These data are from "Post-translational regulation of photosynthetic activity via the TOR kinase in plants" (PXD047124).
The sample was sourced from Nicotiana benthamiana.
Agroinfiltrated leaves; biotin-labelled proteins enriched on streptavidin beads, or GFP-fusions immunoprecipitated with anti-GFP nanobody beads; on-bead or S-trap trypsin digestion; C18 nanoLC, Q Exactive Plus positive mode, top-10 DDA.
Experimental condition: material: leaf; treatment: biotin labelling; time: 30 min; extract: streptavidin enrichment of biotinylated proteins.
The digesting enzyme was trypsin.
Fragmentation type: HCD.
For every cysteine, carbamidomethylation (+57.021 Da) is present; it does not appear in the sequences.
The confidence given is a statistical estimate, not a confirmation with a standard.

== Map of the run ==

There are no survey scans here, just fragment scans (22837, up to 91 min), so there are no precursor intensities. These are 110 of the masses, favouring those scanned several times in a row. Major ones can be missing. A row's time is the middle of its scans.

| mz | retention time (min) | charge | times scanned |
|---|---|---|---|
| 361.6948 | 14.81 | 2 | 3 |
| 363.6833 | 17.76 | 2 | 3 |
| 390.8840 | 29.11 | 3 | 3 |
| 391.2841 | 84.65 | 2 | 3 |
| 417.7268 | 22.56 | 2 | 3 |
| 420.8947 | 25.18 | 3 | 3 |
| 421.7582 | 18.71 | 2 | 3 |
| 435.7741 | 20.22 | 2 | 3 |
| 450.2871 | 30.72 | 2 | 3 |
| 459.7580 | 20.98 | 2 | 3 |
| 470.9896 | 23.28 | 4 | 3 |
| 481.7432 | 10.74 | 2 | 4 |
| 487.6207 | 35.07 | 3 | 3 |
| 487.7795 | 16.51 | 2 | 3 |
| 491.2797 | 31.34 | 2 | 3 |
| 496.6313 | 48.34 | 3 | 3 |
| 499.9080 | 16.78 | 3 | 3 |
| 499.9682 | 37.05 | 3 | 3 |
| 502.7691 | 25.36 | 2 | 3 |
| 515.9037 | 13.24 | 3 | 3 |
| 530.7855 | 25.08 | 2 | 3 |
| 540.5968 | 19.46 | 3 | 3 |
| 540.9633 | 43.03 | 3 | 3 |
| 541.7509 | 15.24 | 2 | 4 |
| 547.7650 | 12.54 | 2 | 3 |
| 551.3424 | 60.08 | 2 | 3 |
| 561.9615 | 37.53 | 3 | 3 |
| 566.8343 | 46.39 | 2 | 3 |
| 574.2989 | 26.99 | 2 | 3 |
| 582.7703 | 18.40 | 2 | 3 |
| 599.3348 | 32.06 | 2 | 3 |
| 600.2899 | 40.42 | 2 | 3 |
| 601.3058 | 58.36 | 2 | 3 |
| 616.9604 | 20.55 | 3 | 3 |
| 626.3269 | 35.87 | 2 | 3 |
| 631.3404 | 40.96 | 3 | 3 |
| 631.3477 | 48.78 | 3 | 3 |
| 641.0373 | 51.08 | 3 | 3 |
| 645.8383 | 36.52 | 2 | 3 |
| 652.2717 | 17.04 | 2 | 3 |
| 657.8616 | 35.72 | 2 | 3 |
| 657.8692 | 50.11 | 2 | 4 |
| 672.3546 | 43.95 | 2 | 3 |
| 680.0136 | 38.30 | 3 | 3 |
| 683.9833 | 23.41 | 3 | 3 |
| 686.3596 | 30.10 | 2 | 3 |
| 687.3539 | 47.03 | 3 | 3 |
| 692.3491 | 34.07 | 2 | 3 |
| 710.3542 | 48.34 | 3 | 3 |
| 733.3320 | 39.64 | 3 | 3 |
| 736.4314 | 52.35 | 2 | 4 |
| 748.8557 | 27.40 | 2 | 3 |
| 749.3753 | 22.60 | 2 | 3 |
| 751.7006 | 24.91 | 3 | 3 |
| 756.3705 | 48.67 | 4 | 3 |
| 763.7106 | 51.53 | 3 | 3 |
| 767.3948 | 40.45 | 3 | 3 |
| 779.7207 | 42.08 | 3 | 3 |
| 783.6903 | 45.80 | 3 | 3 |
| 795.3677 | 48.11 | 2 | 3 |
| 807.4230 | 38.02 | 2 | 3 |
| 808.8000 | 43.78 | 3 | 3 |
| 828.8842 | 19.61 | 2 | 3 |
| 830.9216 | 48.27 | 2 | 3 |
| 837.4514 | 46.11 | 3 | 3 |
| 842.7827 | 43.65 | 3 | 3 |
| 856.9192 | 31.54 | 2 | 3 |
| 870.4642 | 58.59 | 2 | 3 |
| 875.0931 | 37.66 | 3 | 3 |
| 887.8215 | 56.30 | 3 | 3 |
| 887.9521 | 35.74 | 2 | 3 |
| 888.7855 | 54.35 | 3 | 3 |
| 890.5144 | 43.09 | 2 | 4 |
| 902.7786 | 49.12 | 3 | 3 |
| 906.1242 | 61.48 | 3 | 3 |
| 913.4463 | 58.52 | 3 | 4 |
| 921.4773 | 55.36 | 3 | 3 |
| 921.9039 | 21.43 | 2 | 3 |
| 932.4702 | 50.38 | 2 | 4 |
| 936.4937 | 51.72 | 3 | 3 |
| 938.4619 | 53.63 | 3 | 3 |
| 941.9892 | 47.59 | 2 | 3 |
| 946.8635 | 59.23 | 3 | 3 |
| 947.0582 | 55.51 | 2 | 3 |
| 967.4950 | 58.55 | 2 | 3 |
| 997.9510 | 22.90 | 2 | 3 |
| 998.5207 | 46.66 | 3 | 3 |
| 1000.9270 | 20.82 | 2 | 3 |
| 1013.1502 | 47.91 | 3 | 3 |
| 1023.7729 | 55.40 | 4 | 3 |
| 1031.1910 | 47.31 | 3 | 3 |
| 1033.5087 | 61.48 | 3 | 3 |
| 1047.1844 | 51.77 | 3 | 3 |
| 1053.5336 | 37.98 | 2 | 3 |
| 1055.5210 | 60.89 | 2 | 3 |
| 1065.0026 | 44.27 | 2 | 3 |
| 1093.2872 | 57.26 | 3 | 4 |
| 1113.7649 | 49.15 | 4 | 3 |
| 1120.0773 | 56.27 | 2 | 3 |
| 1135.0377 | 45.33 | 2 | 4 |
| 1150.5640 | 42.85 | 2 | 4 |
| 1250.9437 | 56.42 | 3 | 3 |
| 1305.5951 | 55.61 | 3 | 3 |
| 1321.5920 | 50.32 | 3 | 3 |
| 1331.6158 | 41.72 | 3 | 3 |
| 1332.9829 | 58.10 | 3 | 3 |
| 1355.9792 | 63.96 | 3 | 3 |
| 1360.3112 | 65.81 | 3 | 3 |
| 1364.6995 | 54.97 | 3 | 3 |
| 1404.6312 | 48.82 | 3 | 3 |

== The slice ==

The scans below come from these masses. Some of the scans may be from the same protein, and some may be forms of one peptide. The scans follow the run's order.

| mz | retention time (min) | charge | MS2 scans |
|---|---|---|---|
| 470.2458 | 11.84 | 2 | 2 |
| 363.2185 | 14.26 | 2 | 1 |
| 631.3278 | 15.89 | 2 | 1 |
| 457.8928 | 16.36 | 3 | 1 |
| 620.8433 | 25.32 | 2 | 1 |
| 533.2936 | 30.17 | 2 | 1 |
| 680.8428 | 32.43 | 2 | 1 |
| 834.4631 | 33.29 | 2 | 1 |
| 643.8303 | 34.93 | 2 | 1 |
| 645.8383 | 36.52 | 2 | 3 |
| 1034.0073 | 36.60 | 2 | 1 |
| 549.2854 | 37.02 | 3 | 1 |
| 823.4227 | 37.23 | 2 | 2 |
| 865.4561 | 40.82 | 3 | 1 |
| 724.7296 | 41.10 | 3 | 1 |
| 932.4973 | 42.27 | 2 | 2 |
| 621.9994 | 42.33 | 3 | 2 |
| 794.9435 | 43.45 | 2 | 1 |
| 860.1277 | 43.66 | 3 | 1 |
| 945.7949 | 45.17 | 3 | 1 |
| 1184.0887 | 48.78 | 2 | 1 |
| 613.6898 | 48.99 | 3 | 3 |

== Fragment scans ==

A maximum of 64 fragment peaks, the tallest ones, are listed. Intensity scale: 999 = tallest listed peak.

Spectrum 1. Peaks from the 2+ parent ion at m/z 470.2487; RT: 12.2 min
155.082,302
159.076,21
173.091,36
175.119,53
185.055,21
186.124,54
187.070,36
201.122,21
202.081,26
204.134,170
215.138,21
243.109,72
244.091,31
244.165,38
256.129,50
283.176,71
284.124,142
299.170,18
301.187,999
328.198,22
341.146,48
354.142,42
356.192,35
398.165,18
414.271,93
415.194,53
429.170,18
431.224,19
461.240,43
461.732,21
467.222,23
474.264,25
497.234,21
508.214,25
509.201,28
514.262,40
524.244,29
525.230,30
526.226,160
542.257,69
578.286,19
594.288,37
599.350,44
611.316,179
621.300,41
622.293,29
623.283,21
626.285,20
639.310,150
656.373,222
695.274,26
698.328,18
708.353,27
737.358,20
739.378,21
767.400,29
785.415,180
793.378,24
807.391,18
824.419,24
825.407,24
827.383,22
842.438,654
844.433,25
Annotation:
204.134 y2
301.187 y3
414.271 y4
599.350 y6
656.373 y7
785.415 y8
842.438 y9
155.082 b2
284.124 b3
341.146 b4
398.165 b5
526.226 b6
639.310 b7
793.378 b9
186.124 y2-H2O
283.176 y3-H2O
767.400 y8-H2O
824.419 y9-H2O
825.407 y9-NH3
508.214 b6-H2O
509.201 b6-NH3
621.300 b7-H2O
256.129 a3
611.316 a7
461.240 prec-H2O 2+
461.732 prec-NH3 2+
159.076 int GE-CO
187.070 int GE
243.109 int GGQ
244.091 int GEG
299.170 int GQL
356.192 int GGQL
Candidate peptides:
* PGEGGQLPGK	firm, 99%
From: glutamate synthase (ferredoxin) (LOC104241431, A0A1U7Y601, Nicotiana sylvestris)

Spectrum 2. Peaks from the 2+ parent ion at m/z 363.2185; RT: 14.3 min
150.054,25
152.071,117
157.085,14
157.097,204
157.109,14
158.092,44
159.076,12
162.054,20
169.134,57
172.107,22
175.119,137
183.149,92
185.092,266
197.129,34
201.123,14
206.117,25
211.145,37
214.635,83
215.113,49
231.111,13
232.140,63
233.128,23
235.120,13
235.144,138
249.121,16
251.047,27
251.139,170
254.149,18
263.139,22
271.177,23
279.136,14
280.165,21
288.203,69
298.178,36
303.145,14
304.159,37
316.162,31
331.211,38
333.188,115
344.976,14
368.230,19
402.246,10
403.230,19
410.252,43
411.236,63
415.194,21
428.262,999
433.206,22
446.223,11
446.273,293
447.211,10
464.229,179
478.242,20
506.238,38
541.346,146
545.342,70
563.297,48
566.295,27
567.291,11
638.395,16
Annotation:
175.119 y1
232.140 y2
331.211 y3
428.262 y4
214.635 y4 2+
541.346 y5
271.177 y5 2+
638.395 y6
185.092 b2
298.178 b3
157.109 y1-H2O
158.092 y1-NH3
215.113 y2-NH3
410.252 y4-H2O
411.236 y4-NH3
280.165 b3-H2O
157.097 a2
169.134 int PV-CO
183.149 int PI-CO
197.129 int PV
211.145 int PI
254.149 int PVG
Candidate peptides:
* SPIPVGR	good, 85%
* SPLPVGR	speculative, 15%
Leucine and isoleucine cannot be told apart here.
From: glutamate synthase (ferredoxin) (LOC104241431, A0A1U7Y601, Nicotiana sylvestris)

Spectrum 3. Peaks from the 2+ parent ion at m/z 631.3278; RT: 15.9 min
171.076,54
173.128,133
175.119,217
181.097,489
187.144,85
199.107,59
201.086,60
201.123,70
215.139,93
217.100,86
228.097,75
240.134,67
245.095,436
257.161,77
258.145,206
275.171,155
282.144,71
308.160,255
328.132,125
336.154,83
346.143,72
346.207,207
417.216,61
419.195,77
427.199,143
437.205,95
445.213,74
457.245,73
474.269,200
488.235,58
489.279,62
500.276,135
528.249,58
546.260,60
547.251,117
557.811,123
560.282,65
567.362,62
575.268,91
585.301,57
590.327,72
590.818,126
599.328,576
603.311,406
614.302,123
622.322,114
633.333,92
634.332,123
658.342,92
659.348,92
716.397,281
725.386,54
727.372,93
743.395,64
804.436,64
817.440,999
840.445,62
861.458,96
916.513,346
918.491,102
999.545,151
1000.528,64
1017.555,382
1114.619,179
Annotation:
275.171 y2
346.207 y3
474.269 y4
603.311 y5
716.397 y6
817.440 y7
916.513 y8
1017.555 y9
1114.619 y10
557.811 y10 2+
245.095 b2
346.143 b3
445.213 b4
546.260 b5
659.348 b6
257.161 y2-H2O
258.145 y2-NH3
457.245 y4-NH3
585.301 y5-H2O
999.545 y9-H2O
1000.528 y9-NH3
500.276 y9-H2O 2+
181.097 b2-CH4SO
282.144 b3-CH4SO
328.132 b3-H2O
427.199 b4-H2O
528.249 b5-H2O
217.100 a2
417.216 a4
599.328 prec-CH4SO 2+
622.322 prec-H2O 2+
173.128 int TV-CO
187.144 int TI-CO
199.107 int PT
201.123 int TV
215.139 int TI
Candidate peptides:
* M[+15.9949]PTVTIEQAQK	firm, 99%
From: glutamate synthase (ferredoxin) (LOC104241431, A0A1U7Y601, Nicotiana sylvestris)

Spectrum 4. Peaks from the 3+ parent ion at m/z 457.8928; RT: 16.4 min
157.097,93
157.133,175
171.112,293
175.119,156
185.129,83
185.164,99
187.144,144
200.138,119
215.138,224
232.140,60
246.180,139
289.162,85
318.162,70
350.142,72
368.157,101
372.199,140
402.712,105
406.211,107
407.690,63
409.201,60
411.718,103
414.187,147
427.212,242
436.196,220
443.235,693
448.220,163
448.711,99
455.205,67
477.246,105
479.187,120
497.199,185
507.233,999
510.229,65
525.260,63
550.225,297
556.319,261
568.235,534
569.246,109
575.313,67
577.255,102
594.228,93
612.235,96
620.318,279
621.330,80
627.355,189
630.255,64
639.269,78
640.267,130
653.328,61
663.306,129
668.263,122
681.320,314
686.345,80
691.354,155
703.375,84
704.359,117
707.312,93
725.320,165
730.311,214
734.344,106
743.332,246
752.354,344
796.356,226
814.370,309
Annotation:
175.119 y1
289.162 y2
436.196 y3
507.233 y4
620.318 y5
691.354 y6
368.157 b3
497.199 b4
568.235 b5
681.320 b6
752.354 b7
372.199 y3-CH4SO
443.235 y4-CH4SO
556.319 y5-CH4SO
627.355 y6-CH4SO
350.142 b3-H2O
479.187 b4-H2O
550.225 b5-H2O
663.306 b6-H2O
734.344 b7-H2O
653.328 a6
Candidate peptides:
* ETHEAIAIAM[+15.9949]NR	firm, 99%
From: glutamate synthase (ferredoxin) (LOC104241431, A0A1U7Y601, Nicotiana sylvestris)

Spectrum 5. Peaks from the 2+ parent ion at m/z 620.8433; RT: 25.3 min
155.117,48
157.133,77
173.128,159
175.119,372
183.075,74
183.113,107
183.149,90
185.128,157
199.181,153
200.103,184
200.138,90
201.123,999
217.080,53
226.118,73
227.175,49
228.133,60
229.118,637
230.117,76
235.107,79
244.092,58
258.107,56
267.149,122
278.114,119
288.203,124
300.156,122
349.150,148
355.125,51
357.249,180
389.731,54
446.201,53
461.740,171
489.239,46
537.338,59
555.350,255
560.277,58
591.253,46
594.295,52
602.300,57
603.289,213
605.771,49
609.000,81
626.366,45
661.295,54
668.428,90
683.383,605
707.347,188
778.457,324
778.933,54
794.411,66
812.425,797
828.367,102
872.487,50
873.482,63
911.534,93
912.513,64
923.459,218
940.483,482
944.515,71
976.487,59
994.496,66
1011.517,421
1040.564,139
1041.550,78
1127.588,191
Annotation:
357.249 y3
555.350 y5
668.428 y6
1040.564 y9
1127.588 y10
201.123 b2
537.338 y5-H2O
183.113 b2-H2O
173.128 a2
Candidate peptides:
* LSEDQLPTPIK	firm, 99%
From: Mitochondrial Rho GTPase (LOC104212597, A0A1U7V5F8, Nicotiana sylvestris)

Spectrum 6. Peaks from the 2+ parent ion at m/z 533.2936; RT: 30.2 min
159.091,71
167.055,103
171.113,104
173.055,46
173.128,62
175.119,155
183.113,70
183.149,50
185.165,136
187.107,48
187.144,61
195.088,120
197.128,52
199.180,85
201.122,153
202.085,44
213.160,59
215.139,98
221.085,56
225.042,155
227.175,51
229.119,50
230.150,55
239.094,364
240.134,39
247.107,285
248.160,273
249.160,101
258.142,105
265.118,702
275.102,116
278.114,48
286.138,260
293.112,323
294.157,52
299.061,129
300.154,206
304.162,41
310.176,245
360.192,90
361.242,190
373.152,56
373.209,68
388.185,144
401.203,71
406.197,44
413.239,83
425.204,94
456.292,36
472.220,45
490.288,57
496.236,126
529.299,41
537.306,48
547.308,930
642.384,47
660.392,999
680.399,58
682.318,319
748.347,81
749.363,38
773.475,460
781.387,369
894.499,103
Annotation:
248.160 y2
361.242 y3
490.288 y4
547.308 y5
660.392 y6
773.475 y7
293.112 b2
406.197 b3
230.150 y2-H2O
529.299 y5-H2O
642.384 y6-H2O
275.102 b2-H2O
388.185 b3-H2O
265.118 a2
171.113 int LG
187.144 int LT-CO
197.128 int LT-H2O
199.180 int IL-CO
215.139 int LT
227.175 int IL
300.154 int LGE
401.203 int GELT
413.239 int ILGE
Candidate peptides:
* EYILGELTK	firm, 99%
From: Long-chain-fatty-acid--CoA ligase (LOC104229500, A0A1U7WKG5, Nicotiana sylvestris)

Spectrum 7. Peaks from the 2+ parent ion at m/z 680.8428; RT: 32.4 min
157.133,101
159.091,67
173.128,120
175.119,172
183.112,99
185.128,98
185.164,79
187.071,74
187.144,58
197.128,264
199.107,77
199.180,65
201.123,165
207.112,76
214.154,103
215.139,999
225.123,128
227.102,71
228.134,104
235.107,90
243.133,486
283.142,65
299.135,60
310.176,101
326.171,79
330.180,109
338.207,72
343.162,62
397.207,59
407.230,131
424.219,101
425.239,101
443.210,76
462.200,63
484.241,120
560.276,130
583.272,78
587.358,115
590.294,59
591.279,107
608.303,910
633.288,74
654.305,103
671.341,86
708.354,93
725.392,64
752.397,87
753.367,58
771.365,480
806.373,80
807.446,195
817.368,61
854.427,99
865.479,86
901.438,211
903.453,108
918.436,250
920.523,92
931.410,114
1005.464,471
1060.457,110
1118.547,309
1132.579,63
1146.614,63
Annotation:
310.176 y2
424.219 y3
608.303 y5
771.365 y6
918.436 y7
1005.464 y8
1118.547 y9
243.133 b2
590.294 y5-H2O
591.279 y5-NH3
225.123 b2-H2O
338.207 b3-H2O
425.239 b4-H2O
215.139 a2
173.128 int LS-CO
183.112 int LS-H2O
201.123 int LS
207.112 int SF-CO
235.107 int SF
299.135 int PSN
462.200 int YPSN
Candidate peptides:
* EILSFYPSNYK	firm, 99%
From: NADH dehydrogenase [ubiquinone] flavoprotein 2, mitochondrial (LOC104235390, A0A1U7X992, Nicotiana sylvestris)

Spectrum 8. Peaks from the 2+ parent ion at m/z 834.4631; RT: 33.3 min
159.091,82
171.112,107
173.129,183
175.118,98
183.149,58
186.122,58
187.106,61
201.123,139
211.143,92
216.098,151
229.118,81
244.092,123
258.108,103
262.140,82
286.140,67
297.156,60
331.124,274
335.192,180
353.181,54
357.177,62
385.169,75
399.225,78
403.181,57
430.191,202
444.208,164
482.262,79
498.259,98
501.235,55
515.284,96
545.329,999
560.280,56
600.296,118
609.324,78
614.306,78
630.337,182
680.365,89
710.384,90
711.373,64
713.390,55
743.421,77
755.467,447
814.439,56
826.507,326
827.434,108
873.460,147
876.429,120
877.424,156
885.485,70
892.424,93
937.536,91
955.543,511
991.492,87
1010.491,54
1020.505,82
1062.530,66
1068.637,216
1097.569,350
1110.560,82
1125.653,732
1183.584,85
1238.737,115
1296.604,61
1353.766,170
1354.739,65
Annotation:
335.192 y3
545.329 y5
755.467 y7
826.507 y8
955.543 y9
1068.637 y10
1125.653 y11
1238.737 y12
1353.766 y13
187.106 b2
430.191 b4
600.296 b6
713.390 b7
937.536 y9-H2O
297.156 b3-H2O
171.112 int LG
173.129 int IS-CO
183.149 int PI-CO
201.123 int IS
211.143 int PI
216.098 int SQ
229.118 int DL
244.092 int QD
286.140 int DLG
331.124 int SQD
357.177 int QDL
399.225 int DLGI
444.208 int SQDL
Candidate peptides:
* VSQDLGIEAPIPISTK	firm, 99%
From: Mitochondrial Rho GTPase (LOC104212597, A0A1U7V5F8, Nicotiana sylvestris)

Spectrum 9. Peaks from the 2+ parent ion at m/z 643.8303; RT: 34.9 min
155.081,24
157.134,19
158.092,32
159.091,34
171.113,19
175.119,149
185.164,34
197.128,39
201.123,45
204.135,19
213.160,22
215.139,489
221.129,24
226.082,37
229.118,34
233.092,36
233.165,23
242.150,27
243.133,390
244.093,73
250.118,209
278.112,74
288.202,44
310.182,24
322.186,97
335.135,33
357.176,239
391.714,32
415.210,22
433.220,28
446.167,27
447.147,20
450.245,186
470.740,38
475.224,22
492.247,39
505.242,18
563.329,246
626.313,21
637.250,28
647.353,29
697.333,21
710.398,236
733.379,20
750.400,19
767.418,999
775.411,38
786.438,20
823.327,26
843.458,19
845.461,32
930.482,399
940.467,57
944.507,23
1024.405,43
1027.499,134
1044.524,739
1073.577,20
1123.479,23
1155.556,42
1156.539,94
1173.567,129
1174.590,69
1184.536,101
Annotation:
175.119 y1
322.186 y2
450.245 y3
563.329 y4
710.398 y5
767.418 y6
930.482 y7
1044.524 y8
1173.567 y9
243.133 b2
357.176 b3
158.092 y1-NH3
433.220 y3-NH3
1027.499 y8-NH3
1155.556 y9-H2O
1156.539 y9-NH3
215.139 a2
226.082 int EN-H2O
242.150 int IQ
244.093 int EN
250.118 int NY-CO
278.112 int NY
335.135 int NYG
Candidate peptides:
* LENYGFIQFR	firm, 99%
From: glutamate synthase (ferredoxin) (LOC104241431, A0A1U7Y601, Nicotiana sylvestris)

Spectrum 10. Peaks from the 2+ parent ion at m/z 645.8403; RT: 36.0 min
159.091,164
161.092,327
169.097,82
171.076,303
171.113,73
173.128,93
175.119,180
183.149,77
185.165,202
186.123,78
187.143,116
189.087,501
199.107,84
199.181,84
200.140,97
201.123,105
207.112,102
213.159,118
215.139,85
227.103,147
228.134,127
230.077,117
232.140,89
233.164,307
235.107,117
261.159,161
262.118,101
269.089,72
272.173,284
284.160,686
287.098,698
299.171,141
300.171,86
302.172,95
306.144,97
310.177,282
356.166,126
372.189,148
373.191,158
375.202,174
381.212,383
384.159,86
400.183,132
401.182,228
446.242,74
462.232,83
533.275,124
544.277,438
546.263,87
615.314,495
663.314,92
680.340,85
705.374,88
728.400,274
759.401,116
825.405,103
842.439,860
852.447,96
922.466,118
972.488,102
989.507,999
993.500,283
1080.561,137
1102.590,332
Annotation:
310.177 y2
381.212 y3
544.277 y4
615.314 y5
728.400 y6
842.439 y7
989.507 y8
1102.590 y9
189.087 b2
302.172 b3
825.405 y7-NH3
972.488 y8-NH3
171.076 b2-H2O
284.160 b3-H2O
546.263 b5-NH3
161.092 a2
187.143 int TL-CO
200.140 int NL-CO
207.112 int AY-CO
215.139 int TL
228.134 int NL
233.164 int LF-CO
235.107 int AY
261.159 int LF
262.118 int FN
299.171 int NLA
306.144 int AYA
375.202 int LFN
446.242 int FNLA
462.232 int NLAY
Candidate peptides:
* STLFNLAYAYK	firm, 99%
From: Long-chain-fatty-acid--CoA ligase (LOC104229500, A0A1U7WKG5, Nicotiana sylvestris)

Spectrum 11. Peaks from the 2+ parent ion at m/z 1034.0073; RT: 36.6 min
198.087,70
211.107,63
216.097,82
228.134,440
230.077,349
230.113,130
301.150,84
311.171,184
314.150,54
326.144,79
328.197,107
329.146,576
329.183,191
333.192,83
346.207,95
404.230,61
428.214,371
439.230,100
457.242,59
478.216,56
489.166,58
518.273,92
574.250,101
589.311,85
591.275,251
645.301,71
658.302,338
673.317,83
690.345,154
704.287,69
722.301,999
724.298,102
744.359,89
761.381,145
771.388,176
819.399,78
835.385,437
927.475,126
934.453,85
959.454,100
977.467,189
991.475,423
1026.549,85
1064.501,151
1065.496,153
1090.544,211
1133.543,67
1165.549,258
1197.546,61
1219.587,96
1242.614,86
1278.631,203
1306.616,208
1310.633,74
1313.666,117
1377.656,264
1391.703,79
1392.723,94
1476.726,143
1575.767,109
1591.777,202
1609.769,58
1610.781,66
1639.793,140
Annotation:
478.216 y4
722.301 y6
835.385 y7
934.453 y8
991.475 y9
1090.544 y10
1219.587 y11
1306.616 y12
1377.656 y13
1476.726 y14
1639.793 y15
230.077 b2
329.146 b3
428.214 b4
591.275 b5
690.345 b6
761.381 b7
1133.543 b11
658.302 y6-CH4SO
704.287 y6-H2O
771.388 y7-CH4SO
927.475 y9-CH4SO
1026.549 y10-CH4SO
1242.614 y12-CH4SO
645.301 y12-NH3 2+
1313.666 y13-CH4SO
574.250 b5-NH3
673.317 b6-NH3
744.359 b7-NH3
959.454 b9-H2O
301.150 a3
489.166 int PM[+15.9949]DE
Candidate peptides:
* DNVVYVASEVGVLPM[+15.9949]DESK	good, 90%
From: glutamate synthase (ferredoxin) (LOC104241431, A0A1U7Y601, Nicotiana sylvestris)

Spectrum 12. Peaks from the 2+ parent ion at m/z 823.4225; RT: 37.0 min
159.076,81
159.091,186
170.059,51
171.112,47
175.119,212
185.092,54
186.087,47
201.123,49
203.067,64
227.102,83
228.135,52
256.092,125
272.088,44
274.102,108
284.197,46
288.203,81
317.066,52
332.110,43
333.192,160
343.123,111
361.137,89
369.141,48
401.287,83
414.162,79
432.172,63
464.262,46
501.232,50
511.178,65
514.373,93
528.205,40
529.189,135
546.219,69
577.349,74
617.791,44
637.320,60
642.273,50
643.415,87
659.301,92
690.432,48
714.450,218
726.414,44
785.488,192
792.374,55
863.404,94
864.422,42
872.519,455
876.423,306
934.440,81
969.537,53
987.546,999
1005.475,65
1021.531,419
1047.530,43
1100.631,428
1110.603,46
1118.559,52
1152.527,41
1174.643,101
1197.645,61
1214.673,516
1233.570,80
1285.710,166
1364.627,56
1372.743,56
Annotation:
175.119 y1
288.203 y2
401.287 y3
514.373 y4
643.415 y5
714.450 y6
785.488 y7
872.519 y8
987.546 y9
1100.631 y10
1214.673 y11
1285.710 y12
1372.743 y13
159.076 b2
274.102 b3
361.137 b4
432.172 b5
546.219 b6
659.301 b7
969.537 y9-H2O
1197.645 y11-NH3
256.092 b3-H2O
343.123 b4-H2O
414.162 b5-H2O
528.205 b6-H2O
529.189 b6-NH3
642.273 b7-NH3
186.087 int AN
203.067 int SD
228.135 int NL
Candidate peptides:
* ASDSANLDSAAELLIR	firm, 99%
From: glutamate synthase (ferredoxin) (LOC104241431, A0A1U7Y601, Nicotiana sylvestris)

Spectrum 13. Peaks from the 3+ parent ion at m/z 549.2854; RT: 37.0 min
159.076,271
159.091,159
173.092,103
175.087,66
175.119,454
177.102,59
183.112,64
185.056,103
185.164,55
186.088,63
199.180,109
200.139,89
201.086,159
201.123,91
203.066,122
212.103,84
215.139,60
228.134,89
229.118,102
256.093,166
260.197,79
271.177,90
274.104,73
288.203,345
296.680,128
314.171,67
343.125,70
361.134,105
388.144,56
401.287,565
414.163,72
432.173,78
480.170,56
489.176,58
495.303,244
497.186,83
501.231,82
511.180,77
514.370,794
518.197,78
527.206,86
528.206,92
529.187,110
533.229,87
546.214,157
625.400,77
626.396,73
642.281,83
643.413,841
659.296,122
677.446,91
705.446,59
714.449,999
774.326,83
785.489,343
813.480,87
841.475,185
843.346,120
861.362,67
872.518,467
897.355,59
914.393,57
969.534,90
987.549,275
The same neutral mass as scan 12, in a different charge state and at about the same time. Recurring here: scan 12's y2, y3, y4, y5, y6, y7, y8 and y9.
Annotation:
175.119 y1
288.203 y2
401.287 y3
514.370 y4
643.413 y5
714.449 y6
785.489 y7
872.518 y8
987.549 y9
159.076 b2
274.104 b3
361.134 b4
432.173 b5
546.214 b6
659.296 b7
774.326 b8
861.362 b9
271.177 y2-NH3
625.400 y5-H2O
969.534 y9-H2O
256.093 b3-H2O
343.125 b4-H2O
414.163 b5-H2O
528.206 b6-H2O
529.187 b6-NH3
843.346 b9-H2O
914.393 b10-H2O
173.092 int AE-CO
185.056 int SD-H2O
186.088 int AN
200.139 int NL-CO
201.086 int AE
201.123 int LD-CO
203.066 int SD
228.134 int NL
229.118 int LD
314.171 int AEL
388.144 int DSAN
Candidate peptides:
* ASDSANLDSAAELLIR	firm, 99%
From: glutamate synthase (ferredoxin) (LOC104241431, A0A1U7Y601, Nicotiana sylvestris)

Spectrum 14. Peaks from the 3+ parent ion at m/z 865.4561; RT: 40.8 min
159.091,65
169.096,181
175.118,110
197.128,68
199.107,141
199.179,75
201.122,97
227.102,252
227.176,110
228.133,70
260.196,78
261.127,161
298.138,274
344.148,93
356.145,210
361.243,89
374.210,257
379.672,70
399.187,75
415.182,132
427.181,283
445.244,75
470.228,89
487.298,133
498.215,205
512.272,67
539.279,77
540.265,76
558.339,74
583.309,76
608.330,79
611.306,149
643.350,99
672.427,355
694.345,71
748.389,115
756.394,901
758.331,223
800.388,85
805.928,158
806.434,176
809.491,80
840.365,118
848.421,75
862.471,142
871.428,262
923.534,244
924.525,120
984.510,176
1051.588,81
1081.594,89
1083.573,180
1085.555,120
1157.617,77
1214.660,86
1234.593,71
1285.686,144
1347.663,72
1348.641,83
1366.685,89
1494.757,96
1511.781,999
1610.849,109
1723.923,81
Annotation:
260.196 y2
361.243 y3
672.427 y6
809.491 y7
923.534 y8
1051.588 y9
1214.660 y10
1285.686 y11
643.350 y11 2+
1511.781 y13
756.394 y13 2+
1610.849 y14
805.928 y14 2+
1723.923 y15
862.471 y15 2+
169.096 b2
298.138 b3
427.181 b4
498.215 b5
611.306 b6
758.331 b7
871.428 b8
984.510 b9
1083.573 b10
1494.757 y13-NH3
399.187 a4
583.309 a6
197.128 int VP
199.107 int PT
199.179 int IL-CO
227.102 int PE
227.176 int IL
261.127 int LM[+15.9949]
356.145 int PEE
374.210 int LM[+15.9949]I
445.244 int ALM[+15.9949]I
487.298 int LM[+15.9949]IL
540.265 int PEEAL
806.434 y14 2+ iso1
Candidate peptides:
* APEEALM[+15.9949]ILVPEAYQNHPTLTIK	firm, 98%
From: glutamate synthase (ferredoxin) (LOC104241431, A0A1U7Y601, Nicotiana sylvestris)

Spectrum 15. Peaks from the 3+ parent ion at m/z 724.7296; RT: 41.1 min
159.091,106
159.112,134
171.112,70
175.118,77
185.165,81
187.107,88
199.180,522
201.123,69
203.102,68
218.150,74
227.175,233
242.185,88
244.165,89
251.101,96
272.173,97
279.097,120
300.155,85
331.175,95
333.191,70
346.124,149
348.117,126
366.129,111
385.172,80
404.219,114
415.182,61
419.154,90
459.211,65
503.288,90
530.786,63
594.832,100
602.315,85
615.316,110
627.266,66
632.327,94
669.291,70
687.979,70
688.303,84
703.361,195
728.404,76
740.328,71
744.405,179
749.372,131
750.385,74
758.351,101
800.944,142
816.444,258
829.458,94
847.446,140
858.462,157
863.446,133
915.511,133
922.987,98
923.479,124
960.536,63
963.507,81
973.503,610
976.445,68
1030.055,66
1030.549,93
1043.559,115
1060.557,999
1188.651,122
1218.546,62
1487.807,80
Annotation:
175.118 y1
272.173 y2
602.315 y5
749.372 y6
963.507 y8
1060.557 y9
530.786 y9 2+
1188.651 y10
594.832 y10 2+
1487.807 y13
744.405 y13 2+
800.944 y14 2+
858.462 y15 2+
922.987 y16 2+
973.503 y17 2+
1030.055 y18 2+
227.175 b2
199.180 a2
171.112 int IG
242.185 int LK
300.155 int IGE
346.124 int TED
415.182 int EDIG
459.211 int LTED
1030.549 y18 2+ iso1
Candidate peptides:
* LLTEDIGELKPTIFCAVPR	firm, 99%
From: Long-chain-fatty-acid--CoA ligase (LOC104229500, A0A1U7WKG5, Nicotiana sylvestris)

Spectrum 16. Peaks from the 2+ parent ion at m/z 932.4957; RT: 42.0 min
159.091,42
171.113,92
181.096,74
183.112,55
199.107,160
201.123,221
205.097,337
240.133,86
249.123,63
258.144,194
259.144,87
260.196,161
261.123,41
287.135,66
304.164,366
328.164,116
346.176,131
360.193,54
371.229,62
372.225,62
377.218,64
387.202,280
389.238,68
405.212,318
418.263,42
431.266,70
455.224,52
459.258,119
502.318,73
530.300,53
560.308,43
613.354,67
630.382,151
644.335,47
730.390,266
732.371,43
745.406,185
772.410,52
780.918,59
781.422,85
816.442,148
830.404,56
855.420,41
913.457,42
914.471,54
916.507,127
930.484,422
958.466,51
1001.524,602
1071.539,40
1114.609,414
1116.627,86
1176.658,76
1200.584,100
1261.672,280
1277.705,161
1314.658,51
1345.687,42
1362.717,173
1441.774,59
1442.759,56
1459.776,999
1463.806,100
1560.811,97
Annotation:
260.196 y2
389.238 y3
502.318 y4
630.382 y5
745.406 y6
816.442 y7
930.484 y8
1001.524 y9
1114.609 y10
1261.672 y11
1362.717 y12
1459.776 y13
730.390 y13 2+
1560.811 y14
780.918 y14 2+
205.097 b2
304.164 b3
405.212 b4
371.229 y3-H2O
613.354 y5-NH3
913.457 y8-NH3
1345.687 y12-NH3
1441.774 y13-H2O
1442.759 y13-NH3
387.202 b4-H2O
732.371 b7-H2O
377.218 a4
171.113 int TP-CO
181.096 int TP-H2O
183.112 int VT-H2O
199.107 int TP
201.123 int VT
240.133 int GVT-H2O
249.123 int TF
258.144 int GVT
328.164 int PTF-H2O
346.176 int PTF
459.258 int PTFL
644.335 int PTFLAN
781.422 y14 2+ iso1
Candidate peptides:
* FGVTPTFLANADQLEIK	firm, 99%
From: glutamate synthase (ferredoxin) (LOC104241431, A0A1U7Y601, Nicotiana sylvestris)

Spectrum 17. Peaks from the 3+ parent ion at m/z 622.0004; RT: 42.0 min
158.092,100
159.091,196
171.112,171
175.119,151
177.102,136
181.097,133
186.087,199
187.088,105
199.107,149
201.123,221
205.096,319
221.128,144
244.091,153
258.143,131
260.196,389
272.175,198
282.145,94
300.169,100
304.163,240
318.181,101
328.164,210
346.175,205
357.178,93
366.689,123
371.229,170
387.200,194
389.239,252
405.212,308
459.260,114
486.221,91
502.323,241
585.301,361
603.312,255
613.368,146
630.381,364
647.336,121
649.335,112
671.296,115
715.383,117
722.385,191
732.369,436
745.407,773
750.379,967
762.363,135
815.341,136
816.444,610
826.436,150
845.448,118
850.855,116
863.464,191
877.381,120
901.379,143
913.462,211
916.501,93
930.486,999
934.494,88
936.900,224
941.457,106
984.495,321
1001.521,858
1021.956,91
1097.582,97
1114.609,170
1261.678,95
Same neutral mass as scan 16, in a different charge state and at about the same time. Shared peaks include scan 16's y4, y5, y6, y7, y8, y9, y10 and y11.
Annotation:
260.196 y2
389.239 y3
502.323 y4
630.381 y5
745.407 y6
816.444 y7
930.486 y8
1001.521 y9
1114.609 y10
1261.678 y11
205.096 b2
304.163 b3
405.212 b4
603.312 b6
750.379 b7
863.464 b8
934.494 b9
371.229 y3-H2O
913.462 y8-NH3
984.495 y9-NH3
1097.582 y10-NH3
187.088 b2-H2O
387.200 b4-H2O
585.301 b6-H2O
732.369 b7-H2O
845.448 b8-H2O
177.102 a2
722.385 a7
158.092 int AN-CO
171.112 int TP-CO
181.097 int TP-H2O
186.087 int AN
199.107 int TP
201.123 int VT
244.091 int DQ
258.143 int GVT
328.164 int PTF-H2O
346.175 int PTF
357.178 int DQL
459.260 int PTFL
486.221 int DQLE
Candidate peptides:
* FGVTPTFLANADQLEIK	firm, 99%
From: glutamate synthase (ferredoxin) (LOC104241431, A0A1U7Y601, Nicotiana sylvestris)

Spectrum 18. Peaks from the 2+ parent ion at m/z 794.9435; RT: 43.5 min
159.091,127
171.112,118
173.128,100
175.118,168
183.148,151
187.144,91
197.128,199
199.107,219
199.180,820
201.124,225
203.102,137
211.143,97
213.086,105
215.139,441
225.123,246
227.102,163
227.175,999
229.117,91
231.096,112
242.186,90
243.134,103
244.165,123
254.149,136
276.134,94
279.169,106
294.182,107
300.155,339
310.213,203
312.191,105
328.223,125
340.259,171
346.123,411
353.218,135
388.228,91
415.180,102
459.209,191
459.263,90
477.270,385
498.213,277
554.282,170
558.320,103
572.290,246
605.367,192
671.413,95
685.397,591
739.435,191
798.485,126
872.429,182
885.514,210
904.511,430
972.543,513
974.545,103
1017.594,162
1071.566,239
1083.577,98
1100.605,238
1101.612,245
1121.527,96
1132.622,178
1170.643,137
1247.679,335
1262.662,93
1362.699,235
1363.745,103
Compared with scan 15, the neutral mass is about 583.29 Da lighter. Recurring here: that scan's b2. Shifted by that mass: that scan's y9 to 477.270 (y4 here), y10 to 605.367 (y5 here), y13 to 904.511 (y8 here).
Annotation:
279.169 y2
477.270 y4
605.367 y5
904.511 y8
1017.594 y9
1132.622 y10
1362.699 y12
227.175 b2
328.223 b3
572.290 b5
459.263 y4-H2O
310.213 b3-H2O
554.282 b5-H2O
199.180 a2
294.182 int PTI-H2O
300.155 int IGE
312.191 int PTI
346.123 int TED
415.180 int EDIG
459.209 int LTED
Candidate peptides:
* LLTEDIGELKPTIF	firm, 99%
From: Long-chain-fatty-acid--CoA ligase (LOC104229500, A0A1U7WKG5, Nicotiana sylvestris)

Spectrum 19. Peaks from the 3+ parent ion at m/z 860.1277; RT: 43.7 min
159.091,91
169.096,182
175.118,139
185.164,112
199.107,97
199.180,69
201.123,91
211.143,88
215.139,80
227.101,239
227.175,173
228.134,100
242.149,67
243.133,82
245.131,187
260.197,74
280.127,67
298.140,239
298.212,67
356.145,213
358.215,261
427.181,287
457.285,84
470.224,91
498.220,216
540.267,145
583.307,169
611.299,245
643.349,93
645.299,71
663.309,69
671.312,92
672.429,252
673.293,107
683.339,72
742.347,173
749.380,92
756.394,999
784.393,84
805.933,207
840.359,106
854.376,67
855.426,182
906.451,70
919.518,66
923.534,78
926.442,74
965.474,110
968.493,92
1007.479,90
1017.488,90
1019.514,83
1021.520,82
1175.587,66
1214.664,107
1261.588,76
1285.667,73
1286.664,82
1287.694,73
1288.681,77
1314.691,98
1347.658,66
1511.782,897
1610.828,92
Against scan 14, this peptide measures about 15.99 Da lighter. The peaks in common include scan 14's y8, y10, y11, y11 2+, y13, y13 2+, y14 and y14 2+. Shifted by that mass: scan 14's b7 to 742.347, b8 to 855.426.
Annotation:
260.197 y2
672.429 y6
923.534 y8
1214.664 y10
1285.667 y11
643.349 y11 2+
1511.782 y13
756.394 y13 2+
1610.828 y14
805.933 y14 2+
169.096 b2
298.140 b3
427.181 b4
498.220 b5
611.299 b6
742.347 b7
855.426 b8
968.493 b9
280.127 b3-H2O
470.224 a5
583.307 a6
199.107 int PT
199.180 int IL-CO
215.139 int TL
227.101 int PE
227.175 int IL
245.131 int LM
356.145 int PEE
358.215 int LMI
457.285 int MILV
540.267 int PEEAL
1286.664 y11 iso1
Candidate peptides:
* APEEALMILVPEAYQNHPTLTIK	firm, 99%
From: glutamate synthase (ferredoxin) (LOC104241431, A0A1U7Y601, Nicotiana sylvestris)

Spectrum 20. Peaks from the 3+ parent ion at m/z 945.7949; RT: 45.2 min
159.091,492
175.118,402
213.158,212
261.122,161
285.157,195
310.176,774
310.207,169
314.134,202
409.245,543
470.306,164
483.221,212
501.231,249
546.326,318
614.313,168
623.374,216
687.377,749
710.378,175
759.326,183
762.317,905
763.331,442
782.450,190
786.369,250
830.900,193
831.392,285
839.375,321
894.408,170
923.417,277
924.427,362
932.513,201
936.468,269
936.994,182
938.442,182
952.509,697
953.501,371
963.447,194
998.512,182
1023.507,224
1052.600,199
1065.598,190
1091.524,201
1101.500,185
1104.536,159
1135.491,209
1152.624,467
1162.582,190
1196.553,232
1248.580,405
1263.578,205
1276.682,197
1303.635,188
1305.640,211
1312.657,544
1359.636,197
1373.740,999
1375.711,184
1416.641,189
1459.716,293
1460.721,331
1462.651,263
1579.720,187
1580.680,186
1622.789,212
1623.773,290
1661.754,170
Annotation:
310.176 y2
409.245 y3
623.374 y5
952.509 y8
1065.598 y9
1152.624 y10
1312.657 y11
1459.716 y12
1622.789 y13
285.157 b3
501.231 b5
614.313 b6
483.221 b5-H2O
1196.553 b11-NH3
159.091 Imm-W
1460.721 y12 iso1
Candidate peptides:
* AVNSEIWGNELYFCSLSNQTIVYK	firm, 99%
From: glutamate synthase (ferredoxin) (LOC104241431, A0A1U7Y601, Nicotiana sylvestris)

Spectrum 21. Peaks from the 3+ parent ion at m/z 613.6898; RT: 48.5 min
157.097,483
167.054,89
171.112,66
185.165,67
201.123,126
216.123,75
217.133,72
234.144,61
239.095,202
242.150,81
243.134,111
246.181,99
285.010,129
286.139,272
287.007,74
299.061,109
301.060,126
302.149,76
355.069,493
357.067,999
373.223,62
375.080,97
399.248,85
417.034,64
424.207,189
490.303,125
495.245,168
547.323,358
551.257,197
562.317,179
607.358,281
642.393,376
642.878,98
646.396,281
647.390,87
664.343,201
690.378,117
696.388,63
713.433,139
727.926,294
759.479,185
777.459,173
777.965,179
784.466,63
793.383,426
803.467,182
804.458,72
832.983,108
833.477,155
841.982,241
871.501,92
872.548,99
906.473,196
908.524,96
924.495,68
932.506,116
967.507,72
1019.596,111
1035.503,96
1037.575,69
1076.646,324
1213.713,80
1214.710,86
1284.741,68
Annotation:
246.181 y2
490.303 y4
547.323 y5
646.396 y6
759.479 y7
872.548 y8
1076.646 y10
1213.713 y11
607.358 y11 2+
1284.741 y12
642.878 y12 2+
727.926 y14 2+
777.459 y15 2+
841.982 y16 2+
157.097 b2
286.139 b3
967.507 b10
832.983 y16-H2O 2+
833.477 y16-NH3 2+
242.150 int GLA
302.149 int GPF
777.965 y15 2+ iso1
1214.710 y11 iso1
Candidate peptides:
* GVEVGLAHGFLLVGPFVK	tentative, 50%
* GVEVGLAHGFLIVGPFVK	tentative, 50%
Leucine and isoleucine cannot be told apart here.
From: Photosystem I reaction center subunit XI, chloroplastic (LOC104221829, A0A1U7WAK9, Nicotiana sylvestris)

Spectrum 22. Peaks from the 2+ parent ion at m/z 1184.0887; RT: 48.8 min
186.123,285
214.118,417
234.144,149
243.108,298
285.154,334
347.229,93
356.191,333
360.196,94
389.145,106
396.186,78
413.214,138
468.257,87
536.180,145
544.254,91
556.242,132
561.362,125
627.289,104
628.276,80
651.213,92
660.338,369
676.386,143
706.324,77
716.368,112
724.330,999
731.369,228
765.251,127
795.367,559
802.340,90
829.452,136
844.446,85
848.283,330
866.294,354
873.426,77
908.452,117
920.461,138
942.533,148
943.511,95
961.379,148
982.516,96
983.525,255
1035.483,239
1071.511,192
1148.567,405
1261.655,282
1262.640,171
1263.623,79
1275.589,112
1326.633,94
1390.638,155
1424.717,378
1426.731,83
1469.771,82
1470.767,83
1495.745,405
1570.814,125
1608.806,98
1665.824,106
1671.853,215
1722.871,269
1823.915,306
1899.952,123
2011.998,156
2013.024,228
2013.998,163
Annotation:
234.144 y2
347.229 y3
561.362 y5
676.386 y6
920.461 y8
1035.483 y9
1148.567 y10
1261.655 y11
1424.717 y12
1495.745 y13
1608.806 y14
1722.871 y16
1823.915 y17
2011.998 y19
214.118 b2
285.154 b3
356.191 b4
413.214 b5
544.254 b6
396.186 b5-NH3
627.289 b7-H2O
628.276 b7-NH3
186.123 a2
Candidate peptides:
* NVAAGMTGGLAYILDEDDTLISK	firm, 99%
From: glutamate synthase (ferredoxin) (LOC104241431, A0A1U7Y601, Nicotiana sylvestris)

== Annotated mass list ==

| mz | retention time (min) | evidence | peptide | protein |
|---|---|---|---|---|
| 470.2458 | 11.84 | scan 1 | PGEGGQLPGK | glutamate synthase (ferredoxin) (A0A1U7Y601) |
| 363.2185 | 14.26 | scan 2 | SPIPVGR | glutamate synthase (ferredoxin) (A0A1U7Y601) |
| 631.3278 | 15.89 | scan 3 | M[+15.9949]PTVTIEQAQK | glutamate synthase (ferredoxin) (A0A1U7Y601) |
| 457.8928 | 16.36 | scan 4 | ETHEAIAIAM[+15.9949]NR | glutamate synthase (ferredoxin) (A0A1U7Y601) |
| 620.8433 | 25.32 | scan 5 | LSEDQLPTPIK | Mitochondrial Rho GTPase (A0A1U7V5F8) |
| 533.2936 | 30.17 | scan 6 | EYILGELTK | Long-chain-fatty-acid--CoA ligase (A0A1U7WKG5) |
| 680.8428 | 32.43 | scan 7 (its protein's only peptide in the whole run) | EILSFYPSNYK | NADH dehydrogenase [ubiquinone] flavoprotein 2, mitochondrial (A0A1U7X992) (rests on one peptide) |
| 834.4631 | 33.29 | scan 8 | VSQDLGIEAPIPISTK | Mitochondrial Rho GTPase (A0A1U7V5F8) |
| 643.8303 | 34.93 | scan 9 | LENYGFIQFR | glutamate synthase (ferredoxin) (A0A1U7Y601) |
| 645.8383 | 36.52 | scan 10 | STLFNLAYAYK | Long-chain-fatty-acid--CoA ligase (A0A1U7WKG5) |
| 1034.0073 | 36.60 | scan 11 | DNVVYVASEVGVLPM[+15.9949]DESK | glutamate synthase (ferredoxin) (A0A1U7Y601) |
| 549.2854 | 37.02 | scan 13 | ASDSANLDSAAELLIR | glutamate synthase (ferredoxin) (A0A1U7Y601) |
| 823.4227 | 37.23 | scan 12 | ASDSANLDSAAELLIR | glutamate synthase (ferredoxin) (A0A1U7Y601) |
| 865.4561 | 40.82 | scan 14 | APEEALM[+15.9949]ILVPEAYQNHPTLTIK | glutamate synthase (ferredoxin) (A0A1U7Y601) |
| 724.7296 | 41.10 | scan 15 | LLTEDIGELKPTIFCAVPR | Long-chain-fatty-acid--CoA ligase (A0A1U7WKG5) |
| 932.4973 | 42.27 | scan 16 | FGVTPTFLANADQLEIK | glutamate synthase (ferredoxin) (A0A1U7Y601) |
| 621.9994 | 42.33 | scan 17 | FGVTPTFLANADQLEIK | glutamate synthase (ferredoxin) (A0A1U7Y601) |
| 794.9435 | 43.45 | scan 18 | LLTEDIGELKPTIF | Long-chain-fatty-acid--CoA ligase (A0A1U7WKG5) |
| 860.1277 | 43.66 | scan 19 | APEEALMILVPEAYQNHPTLTIK | glutamate synthase (ferredoxin) (A0A1U7Y601) |
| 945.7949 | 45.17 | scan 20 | AVNSEIWGNELYFCSLSNQTIVYK | glutamate synthase (ferredoxin) (A0A1U7Y601) |
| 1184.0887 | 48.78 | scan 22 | NVAAGMTGGLAYILDEDDTLISK | glutamate synthase (ferredoxin) (A0A1U7Y601) |
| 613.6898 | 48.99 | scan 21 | GVEVGLAHGFLLVGPFVK (I or L uncertain) | Photosystem I reaction center subunit XI, chloroplastic (A0A1U7WAK9) |

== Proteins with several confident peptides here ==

- Scans 1, 2, 3, 4, 9, 11, 12, 13, 14, 16, 17, 19, 20 and 22: 11 peptides of glutamate synthase (ferredoxin) (LOC104241431, A0A1U7Y601, Nicotiana sylvestris). These scans cover residues 261-284, 375-390, 394-416, 467-485, 799-809, 889-898, 952-958, 982-993, 1048-1064, 1071-1080 and 1517-1539 of its 1625 residues.
- Scans 5 and 8: 2 peptides of Mitochondrial Rho GTPase (LOC104212597, A0A1U7V5F8, Nicotiana sylvestris). These scans cover residues 294-304 and 560-575 of its 645 residues.
- Scans 6, 10, 15 and 18: 4 peptides of Long-chain-fatty-acid--CoA ligase (LOC104229500, A0A1U7WKG5, Nicotiana sylvestris). These scans cover residues 305-323, 344-354 and 593-601 of its 657 residues.